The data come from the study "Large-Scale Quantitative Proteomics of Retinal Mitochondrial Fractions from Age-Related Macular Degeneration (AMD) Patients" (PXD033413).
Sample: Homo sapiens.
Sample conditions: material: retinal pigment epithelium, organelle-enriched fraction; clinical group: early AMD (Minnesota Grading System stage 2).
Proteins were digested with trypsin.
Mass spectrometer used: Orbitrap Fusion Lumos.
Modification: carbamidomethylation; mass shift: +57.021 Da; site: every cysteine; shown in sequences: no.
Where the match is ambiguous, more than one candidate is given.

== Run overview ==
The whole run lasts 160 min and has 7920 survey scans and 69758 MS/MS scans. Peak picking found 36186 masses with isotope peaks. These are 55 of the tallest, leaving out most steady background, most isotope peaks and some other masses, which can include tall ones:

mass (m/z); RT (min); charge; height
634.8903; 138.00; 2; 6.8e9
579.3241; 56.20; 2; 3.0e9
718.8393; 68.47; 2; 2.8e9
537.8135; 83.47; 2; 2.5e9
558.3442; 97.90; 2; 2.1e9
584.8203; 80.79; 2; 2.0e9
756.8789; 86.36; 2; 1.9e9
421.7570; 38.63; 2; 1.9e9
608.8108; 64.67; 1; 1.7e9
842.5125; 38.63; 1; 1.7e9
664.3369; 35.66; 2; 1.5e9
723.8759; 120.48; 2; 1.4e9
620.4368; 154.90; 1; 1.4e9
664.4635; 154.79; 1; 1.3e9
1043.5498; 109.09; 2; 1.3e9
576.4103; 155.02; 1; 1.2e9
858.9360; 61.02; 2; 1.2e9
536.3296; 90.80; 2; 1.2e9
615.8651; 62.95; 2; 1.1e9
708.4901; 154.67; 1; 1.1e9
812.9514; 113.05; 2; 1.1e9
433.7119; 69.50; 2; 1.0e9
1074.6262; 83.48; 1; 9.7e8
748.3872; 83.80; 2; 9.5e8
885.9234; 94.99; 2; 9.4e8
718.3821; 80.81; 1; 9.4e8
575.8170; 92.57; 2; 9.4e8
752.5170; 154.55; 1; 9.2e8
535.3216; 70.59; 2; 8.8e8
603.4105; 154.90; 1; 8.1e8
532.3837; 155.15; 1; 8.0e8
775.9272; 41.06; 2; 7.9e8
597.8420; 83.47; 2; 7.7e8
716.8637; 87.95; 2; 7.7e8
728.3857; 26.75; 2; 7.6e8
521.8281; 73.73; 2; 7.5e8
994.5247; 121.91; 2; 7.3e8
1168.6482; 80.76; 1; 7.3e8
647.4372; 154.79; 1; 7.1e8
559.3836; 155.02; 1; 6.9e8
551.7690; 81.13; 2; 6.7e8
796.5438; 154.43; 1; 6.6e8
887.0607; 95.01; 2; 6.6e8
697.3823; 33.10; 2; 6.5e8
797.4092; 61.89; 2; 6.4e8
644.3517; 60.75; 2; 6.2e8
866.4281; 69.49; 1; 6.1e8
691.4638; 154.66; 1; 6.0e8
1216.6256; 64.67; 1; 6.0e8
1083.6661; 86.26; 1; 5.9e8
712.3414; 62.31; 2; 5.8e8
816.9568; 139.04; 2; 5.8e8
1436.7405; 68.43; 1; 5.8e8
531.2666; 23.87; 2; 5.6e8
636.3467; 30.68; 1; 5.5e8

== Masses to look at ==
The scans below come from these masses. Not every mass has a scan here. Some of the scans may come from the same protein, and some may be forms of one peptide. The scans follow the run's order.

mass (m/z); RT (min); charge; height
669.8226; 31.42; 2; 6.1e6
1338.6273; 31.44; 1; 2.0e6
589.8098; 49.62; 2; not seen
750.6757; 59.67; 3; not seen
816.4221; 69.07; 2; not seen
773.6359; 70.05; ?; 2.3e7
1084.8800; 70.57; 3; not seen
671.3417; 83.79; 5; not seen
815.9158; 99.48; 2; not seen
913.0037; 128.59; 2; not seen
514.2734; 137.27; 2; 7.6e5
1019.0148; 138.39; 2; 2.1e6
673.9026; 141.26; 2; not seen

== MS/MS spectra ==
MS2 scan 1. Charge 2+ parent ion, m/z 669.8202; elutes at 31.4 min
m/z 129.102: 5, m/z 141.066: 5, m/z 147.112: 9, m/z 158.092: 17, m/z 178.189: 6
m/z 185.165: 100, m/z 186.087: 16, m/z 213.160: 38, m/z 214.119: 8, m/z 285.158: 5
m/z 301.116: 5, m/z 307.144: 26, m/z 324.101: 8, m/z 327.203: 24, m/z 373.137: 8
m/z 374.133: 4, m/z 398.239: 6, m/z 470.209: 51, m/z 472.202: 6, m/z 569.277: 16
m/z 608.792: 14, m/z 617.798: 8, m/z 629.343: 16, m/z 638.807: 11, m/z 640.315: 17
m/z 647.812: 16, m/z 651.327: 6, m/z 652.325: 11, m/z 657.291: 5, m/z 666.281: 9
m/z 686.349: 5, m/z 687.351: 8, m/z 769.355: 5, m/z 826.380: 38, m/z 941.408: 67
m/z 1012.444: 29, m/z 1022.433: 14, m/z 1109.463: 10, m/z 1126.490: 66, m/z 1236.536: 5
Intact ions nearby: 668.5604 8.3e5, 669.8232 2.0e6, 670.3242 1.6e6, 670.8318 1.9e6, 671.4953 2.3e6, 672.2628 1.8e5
Hits:
- LVNAN[+0.9840]GEAVYCK - confident, 99%
From: Catalase (CAT, P04040)
Interpreted peaks:
mz,ion
129.102,y1-H2O
147.112,y1
158.092,internal-NA-CO
185.165,a2
186.087,internal-NA
213.160,b2
214.119,internal-VN
285.158,internal-VNA
301.116,internal-NAN[+0.9840]
307.144,y2
324.101,internal-YC
327.203,b3
373.137,internal-AN[+0.9840]GE
398.239,b4
470.209,y3
569.277,y4
640.315,y5
769.355,y6
826.380,y7
941.408,y8
1012.444,y9
1109.463,y10-NH3
1126.490,y10

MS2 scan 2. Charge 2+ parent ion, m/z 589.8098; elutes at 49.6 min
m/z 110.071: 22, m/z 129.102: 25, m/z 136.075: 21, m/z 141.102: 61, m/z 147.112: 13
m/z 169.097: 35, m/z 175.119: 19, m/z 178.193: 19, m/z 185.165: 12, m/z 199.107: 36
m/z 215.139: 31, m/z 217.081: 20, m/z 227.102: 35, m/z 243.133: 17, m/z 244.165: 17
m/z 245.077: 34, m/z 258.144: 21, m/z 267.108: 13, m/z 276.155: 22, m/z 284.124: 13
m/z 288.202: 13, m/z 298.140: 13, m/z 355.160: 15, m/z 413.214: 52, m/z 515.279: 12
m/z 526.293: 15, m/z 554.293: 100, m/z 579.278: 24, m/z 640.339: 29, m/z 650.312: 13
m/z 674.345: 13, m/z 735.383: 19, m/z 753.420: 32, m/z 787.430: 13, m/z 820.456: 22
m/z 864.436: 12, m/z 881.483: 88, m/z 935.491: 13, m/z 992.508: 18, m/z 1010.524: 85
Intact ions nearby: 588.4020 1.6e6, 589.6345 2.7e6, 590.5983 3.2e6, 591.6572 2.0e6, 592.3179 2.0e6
Hits:
- APEGALNIHEK - confident, 99%
From: Phosphatidylinositol transfer protein alpha isoform (PITPNA, Q00169)
Interpreted peaks:
mz,ion
110.071,imm. H
129.102,y1-H2O
141.102,a2
147.112,y1
169.097,b2
199.107,internal-PE-CO
227.102,internal-PE
258.144,y2-H2O
267.108,internal-HE
276.155,y2
284.124,internal-PEG
298.140,b3
355.160,b4
413.214,y3
526.293,y4
554.293,y10++
640.339,y5
753.420,y6
881.483,y8
992.508,y9-H2O
1010.524,y9

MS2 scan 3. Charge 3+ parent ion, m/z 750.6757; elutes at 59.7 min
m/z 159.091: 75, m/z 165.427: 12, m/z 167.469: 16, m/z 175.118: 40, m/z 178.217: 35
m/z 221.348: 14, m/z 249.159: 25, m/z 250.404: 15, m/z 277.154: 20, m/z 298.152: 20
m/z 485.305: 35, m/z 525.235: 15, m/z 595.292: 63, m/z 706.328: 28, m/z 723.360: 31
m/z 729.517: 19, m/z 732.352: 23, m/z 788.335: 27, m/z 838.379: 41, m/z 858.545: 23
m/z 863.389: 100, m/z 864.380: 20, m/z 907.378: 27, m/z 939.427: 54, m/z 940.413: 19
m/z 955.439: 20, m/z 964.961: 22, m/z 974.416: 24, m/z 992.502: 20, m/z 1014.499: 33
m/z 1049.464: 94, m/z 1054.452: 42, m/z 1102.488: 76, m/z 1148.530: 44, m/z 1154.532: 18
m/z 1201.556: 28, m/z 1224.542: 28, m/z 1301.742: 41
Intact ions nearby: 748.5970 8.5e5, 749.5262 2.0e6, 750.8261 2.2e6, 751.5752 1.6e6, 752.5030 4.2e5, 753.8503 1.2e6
Hits:
- VSREDFEWVYTDQPHADR - probable, 90%
From: Sphingolipid delta(4)-desaturase DES1 (DEGS1, O15121)
Interpreted peaks:
mz,ion
159.091,imm. W
175.118,y1
298.152,y5++
525.235,b8++
595.292,y5
706.328,y6-NH3
723.360,y6
838.379,y7
863.389,b7
939.427,y8
1049.464,b8
1102.488,y9
1148.530,b9
1201.556,y10

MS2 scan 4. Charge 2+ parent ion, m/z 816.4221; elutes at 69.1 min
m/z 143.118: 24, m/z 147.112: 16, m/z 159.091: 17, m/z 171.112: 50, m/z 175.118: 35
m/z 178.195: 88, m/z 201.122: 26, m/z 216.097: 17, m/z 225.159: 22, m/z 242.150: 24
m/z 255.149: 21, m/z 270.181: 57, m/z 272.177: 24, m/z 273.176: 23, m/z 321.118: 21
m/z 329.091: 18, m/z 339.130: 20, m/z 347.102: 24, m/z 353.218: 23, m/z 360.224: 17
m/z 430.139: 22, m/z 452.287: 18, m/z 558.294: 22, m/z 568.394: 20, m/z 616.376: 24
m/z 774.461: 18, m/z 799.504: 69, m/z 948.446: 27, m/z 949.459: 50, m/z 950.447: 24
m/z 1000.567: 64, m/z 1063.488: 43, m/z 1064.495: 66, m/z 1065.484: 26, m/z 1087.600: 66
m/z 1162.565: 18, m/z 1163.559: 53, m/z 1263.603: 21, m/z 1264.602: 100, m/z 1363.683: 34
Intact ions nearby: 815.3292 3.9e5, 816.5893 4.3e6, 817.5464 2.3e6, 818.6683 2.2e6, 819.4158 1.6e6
Hits:
- VAVVTVDGCDTGVALR - confident, 99%
From: Cadherin EGF LAG seven-pass G-type receptor 2 (CELSR2, Q9HCU4)
Interpreted peaks:
mz,ion
143.118,a2
171.112,b2
175.118,y1
270.181,b3
452.287,b5-H2O
616.376,y6
948.446,y9
1063.488,y10
1162.565,y11
1263.603,y12
Probably co-isolated: EGCTVSPETISLNVK [z=2] - y1 147.112, b3 347.102, y3 360.224, y9 1000.567, y10 1087.600

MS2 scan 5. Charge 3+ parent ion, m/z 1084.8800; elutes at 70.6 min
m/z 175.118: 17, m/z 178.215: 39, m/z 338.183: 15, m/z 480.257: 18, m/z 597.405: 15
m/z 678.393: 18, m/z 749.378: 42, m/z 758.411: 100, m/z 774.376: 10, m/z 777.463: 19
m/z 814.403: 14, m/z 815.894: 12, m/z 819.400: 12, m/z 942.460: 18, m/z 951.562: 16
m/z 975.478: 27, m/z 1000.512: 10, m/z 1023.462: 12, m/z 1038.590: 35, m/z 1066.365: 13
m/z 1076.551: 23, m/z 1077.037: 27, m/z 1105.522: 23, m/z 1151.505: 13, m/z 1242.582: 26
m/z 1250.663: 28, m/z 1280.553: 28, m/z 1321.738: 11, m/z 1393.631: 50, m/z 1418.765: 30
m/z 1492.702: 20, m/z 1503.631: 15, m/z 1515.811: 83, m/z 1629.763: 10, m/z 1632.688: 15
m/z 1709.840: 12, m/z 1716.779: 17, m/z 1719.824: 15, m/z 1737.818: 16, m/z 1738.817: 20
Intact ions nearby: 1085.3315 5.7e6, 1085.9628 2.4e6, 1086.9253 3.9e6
Hits:
- HRGQAAQPEPSTGFTATPPAPDSPQEPLVLR - probable, 90%
From: Transmembrane and ubiquitin-like domain-containing protein 1 (TMUB1, Q9BVT8)
Interpreted peaks:
mz,ion
175.118,y1
597.405,y5
749.378,b7
758.411,y14++
774.376,b15-H2O++
951.562,y8
975.478,b9
1038.590,y9
1242.582,b12-H2O
1250.663,y11
1418.765,y13
1515.811,y14
1709.840,a17
1719.824,b17-H2O
1737.818,b17
1738.817,b17 isotope
Probably co-isolated: AVGLISHVLEQNQEGDAAYR [z=2] - y2 338.183, y4 480.257, b7 678.393, b8 777.463, y10 1151.505, y11 1280.553, y12 1393.631, y13 1492.702, y14 1629.763, y15 1716.779

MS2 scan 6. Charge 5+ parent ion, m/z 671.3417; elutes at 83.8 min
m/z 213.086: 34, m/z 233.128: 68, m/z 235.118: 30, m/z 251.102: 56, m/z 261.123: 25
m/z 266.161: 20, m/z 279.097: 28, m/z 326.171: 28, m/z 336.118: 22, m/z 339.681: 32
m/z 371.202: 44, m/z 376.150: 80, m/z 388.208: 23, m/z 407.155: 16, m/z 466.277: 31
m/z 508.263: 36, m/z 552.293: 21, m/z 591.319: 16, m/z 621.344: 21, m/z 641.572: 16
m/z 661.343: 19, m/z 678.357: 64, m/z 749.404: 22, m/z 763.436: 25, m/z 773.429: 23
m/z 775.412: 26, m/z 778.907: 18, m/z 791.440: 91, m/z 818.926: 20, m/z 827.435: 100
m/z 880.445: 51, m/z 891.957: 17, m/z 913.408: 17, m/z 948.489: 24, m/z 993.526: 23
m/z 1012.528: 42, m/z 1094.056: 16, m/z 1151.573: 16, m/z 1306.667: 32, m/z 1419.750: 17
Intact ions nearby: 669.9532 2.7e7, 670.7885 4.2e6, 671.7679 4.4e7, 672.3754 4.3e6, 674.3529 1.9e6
Hits: unidentified

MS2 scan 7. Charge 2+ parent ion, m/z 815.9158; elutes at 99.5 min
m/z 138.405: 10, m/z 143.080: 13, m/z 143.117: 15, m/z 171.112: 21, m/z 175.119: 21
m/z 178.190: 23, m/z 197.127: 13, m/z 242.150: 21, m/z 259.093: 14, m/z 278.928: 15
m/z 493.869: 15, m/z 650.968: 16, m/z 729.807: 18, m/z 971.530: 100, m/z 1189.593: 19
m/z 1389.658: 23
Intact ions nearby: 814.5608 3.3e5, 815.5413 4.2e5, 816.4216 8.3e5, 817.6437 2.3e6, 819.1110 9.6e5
Hits:
- VAAAESMPLLLECAR - probable, 90%
From: Importin-5 (IPO5, O00410)
Interpreted peaks:
mz,ion
143.080,internal-AA
143.117,a2
171.112,b2
175.119,y1
242.150,b3
971.530,y8
1189.593,y10

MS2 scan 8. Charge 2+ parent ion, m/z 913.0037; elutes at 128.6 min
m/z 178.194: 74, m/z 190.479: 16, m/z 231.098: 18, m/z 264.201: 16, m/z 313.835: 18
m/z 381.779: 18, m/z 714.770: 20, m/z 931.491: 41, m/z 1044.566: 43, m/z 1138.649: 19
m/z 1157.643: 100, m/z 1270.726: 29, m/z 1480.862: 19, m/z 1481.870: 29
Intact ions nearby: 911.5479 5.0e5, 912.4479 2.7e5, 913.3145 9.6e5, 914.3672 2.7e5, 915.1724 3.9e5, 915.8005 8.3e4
Hits:
- TENPLILIDEVDKIGR - probable, 90%
From: Lon protease homolog, mitochondrial (LONP1, P36776)
Interpreted peaks:
mz,ion
231.098,b2
931.491,y8
1044.566,y9
1157.643,y10
1270.726,y11
1480.862,y13
1481.870,y13 isotope

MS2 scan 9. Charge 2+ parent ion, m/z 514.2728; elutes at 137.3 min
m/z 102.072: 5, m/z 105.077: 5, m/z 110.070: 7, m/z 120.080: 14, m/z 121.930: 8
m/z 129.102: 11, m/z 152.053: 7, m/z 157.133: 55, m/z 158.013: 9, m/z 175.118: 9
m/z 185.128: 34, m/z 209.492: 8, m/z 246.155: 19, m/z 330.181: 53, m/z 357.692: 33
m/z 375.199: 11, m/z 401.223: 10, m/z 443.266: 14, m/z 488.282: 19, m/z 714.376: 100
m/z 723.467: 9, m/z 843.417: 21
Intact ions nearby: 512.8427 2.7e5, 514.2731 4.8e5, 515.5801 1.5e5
Hits:
- ALEPELEAR - confident, 99%
From: Dolichyl-diphosphooligosaccharide--protein glycosyltransferase subunit 1 (RPN1, P04843)
Interpreted peaks:
mz,ion
157.133,a2
175.118,y1
185.128,b2
246.155,y2
357.692,y6++
375.199,y3
488.282,y4
714.376,y6
843.417,y7

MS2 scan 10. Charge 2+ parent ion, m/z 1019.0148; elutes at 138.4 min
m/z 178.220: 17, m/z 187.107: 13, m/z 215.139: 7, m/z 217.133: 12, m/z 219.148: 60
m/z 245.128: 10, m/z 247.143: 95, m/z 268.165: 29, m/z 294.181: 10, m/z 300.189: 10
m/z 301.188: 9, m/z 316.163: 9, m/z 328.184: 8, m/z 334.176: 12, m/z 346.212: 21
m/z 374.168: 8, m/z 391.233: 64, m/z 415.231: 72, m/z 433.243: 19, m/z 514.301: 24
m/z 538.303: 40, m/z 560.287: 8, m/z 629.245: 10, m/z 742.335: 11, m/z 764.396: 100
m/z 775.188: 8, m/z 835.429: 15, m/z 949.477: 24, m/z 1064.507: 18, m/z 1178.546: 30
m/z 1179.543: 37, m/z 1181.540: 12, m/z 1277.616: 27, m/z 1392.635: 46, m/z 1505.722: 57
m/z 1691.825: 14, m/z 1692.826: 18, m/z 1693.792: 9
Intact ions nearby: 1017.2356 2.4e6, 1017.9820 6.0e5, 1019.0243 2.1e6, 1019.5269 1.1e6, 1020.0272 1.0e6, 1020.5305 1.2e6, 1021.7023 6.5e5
Hits:
- VFVSVLDVNDNAPEFPFK - confident, 99%
From: Cadherin-related family member 5 (CDHR5, Q9HBB8)
Interpreted peaks:
mz,ion
187.107,internal-VS
217.133,internal-FP-CO
219.148,a2
245.128,internal-FP
247.143,b2
294.181,y2
300.189,internal-SVL
316.163,internal-FVS-H2O
328.184,internal-VLD
334.176,internal-FVS
346.212,b3
374.168,internal-PEF
391.233,y3
415.231,b4-H2O
433.243,b4
514.301,b5-H2O
538.303,y4
764.396,y6
835.429,y7
949.477,y8
1064.507,y9
1178.546,y10
1179.543,y10 isotope
1277.616,y11
1392.635,y12
1505.722,y13
1691.825,y15
1692.826,y15 isotope

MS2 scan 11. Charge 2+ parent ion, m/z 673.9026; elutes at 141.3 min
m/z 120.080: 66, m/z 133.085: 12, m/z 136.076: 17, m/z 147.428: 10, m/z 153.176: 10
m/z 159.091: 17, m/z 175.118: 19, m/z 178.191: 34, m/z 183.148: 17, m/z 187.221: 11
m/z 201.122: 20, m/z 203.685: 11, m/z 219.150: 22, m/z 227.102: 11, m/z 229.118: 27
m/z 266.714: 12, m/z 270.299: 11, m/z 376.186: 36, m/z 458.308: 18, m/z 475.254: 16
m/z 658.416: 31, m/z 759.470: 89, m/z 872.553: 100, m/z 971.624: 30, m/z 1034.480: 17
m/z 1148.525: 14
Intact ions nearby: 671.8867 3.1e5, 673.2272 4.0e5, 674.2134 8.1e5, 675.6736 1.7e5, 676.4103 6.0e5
Hits:
- LDFVLTSLVALR - confident, 99%
From: Regulator of microtubule dynamics protein 3 (RMDN3, Q96TC7)
Interpreted peaks:
mz,ion
120.080,imm. F
175.118,y1
201.122,a2
229.118,b2
376.186,b3
458.308,y4
475.254,b4
759.470,y7
872.553,y8
971.624,y9

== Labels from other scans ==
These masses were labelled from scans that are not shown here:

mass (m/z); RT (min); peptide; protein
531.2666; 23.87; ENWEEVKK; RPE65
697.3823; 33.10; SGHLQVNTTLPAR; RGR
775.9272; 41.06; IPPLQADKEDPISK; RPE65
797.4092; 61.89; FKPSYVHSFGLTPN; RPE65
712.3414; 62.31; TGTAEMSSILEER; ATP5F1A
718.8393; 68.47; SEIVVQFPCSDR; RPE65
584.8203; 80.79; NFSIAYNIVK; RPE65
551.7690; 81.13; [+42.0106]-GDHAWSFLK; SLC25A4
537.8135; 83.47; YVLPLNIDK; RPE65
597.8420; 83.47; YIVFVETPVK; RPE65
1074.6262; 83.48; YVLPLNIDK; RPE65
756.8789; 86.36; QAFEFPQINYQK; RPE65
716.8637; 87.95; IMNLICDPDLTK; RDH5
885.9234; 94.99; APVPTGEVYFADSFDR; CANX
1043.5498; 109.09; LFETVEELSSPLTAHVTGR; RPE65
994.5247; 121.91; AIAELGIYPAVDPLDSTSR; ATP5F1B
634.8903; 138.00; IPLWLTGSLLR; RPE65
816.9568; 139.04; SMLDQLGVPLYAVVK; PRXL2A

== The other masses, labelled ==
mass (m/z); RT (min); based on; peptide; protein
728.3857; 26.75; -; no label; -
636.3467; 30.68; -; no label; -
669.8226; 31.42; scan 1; LVNAN[+0.9840]GEAVYCK; CAT
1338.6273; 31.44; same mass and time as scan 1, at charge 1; LVNAN[+0.9840]GEAVYCK; CAT
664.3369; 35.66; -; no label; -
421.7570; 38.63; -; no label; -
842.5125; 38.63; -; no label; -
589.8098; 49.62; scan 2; APEGALNIHEK; PITPNA
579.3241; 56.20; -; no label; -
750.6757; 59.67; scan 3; VSREDFEWVYTDQPHADR; DEGS1
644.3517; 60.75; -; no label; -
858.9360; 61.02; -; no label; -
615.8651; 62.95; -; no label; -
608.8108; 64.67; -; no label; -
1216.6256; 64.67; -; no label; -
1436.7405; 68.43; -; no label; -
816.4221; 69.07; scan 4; VAVVTVDGCDTGVALR; CELSR2
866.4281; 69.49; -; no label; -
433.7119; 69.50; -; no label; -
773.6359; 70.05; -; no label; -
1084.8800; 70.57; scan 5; HRGQAAQPEPSTGFTATPPAPDSPQEPLVLR; TMUB1
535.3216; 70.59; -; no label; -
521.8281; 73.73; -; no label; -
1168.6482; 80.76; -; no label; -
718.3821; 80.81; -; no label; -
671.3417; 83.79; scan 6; no label; -
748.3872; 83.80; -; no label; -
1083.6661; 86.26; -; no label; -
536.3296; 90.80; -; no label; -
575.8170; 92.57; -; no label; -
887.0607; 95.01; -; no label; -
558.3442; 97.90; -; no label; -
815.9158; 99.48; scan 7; VAAAESMPLLLECAR; IPO5
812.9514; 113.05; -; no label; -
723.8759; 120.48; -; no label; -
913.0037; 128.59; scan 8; TENPLILIDEVDKIGR; LONP1
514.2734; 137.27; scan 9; ALEPELEAR; RPN1
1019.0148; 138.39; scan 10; VFVSVLDVNDNAPEFPFK; CDHR5
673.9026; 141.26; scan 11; LDFVLTSLVALR; RMDN3
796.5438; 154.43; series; likely a PEG-type polymer or detergent, in a series 44.026 Da apart in neutral mass; -
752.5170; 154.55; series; likely a PEG-type polymer or detergent, in a series 44.026 Da apart in neutral mass; -
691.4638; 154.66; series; likely a PEG-type polymer or detergent, in a series 44.026 Da apart in neutral mass; -
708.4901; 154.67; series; likely a PEG-type polymer or detergent, in a series 44.026 Da apart in neutral mass; -
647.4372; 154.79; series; likely a PEG-type polymer or detergent, in a series 44.026 Da apart in neutral mass; -
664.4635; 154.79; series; likely a PEG-type polymer or detergent, in a series 44.026 Da apart in neutral mass; -
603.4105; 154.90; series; likely a PEG-type polymer or detergent, in a series 44.026 Da apart in neutral mass; -
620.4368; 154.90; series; likely a PEG-type polymer or detergent, in a series 44.026 Da apart in neutral mass; -
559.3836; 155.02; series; likely a PEG-type polymer or detergent, in a series 44.026 Da apart in neutral mass; -
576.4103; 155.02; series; likely a PEG-type polymer or detergent, in a series 44.026 Da apart in neutral mass; -
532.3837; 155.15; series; likely a PEG-type polymer or detergent, in a series 44.026 Da apart in neutral mass; -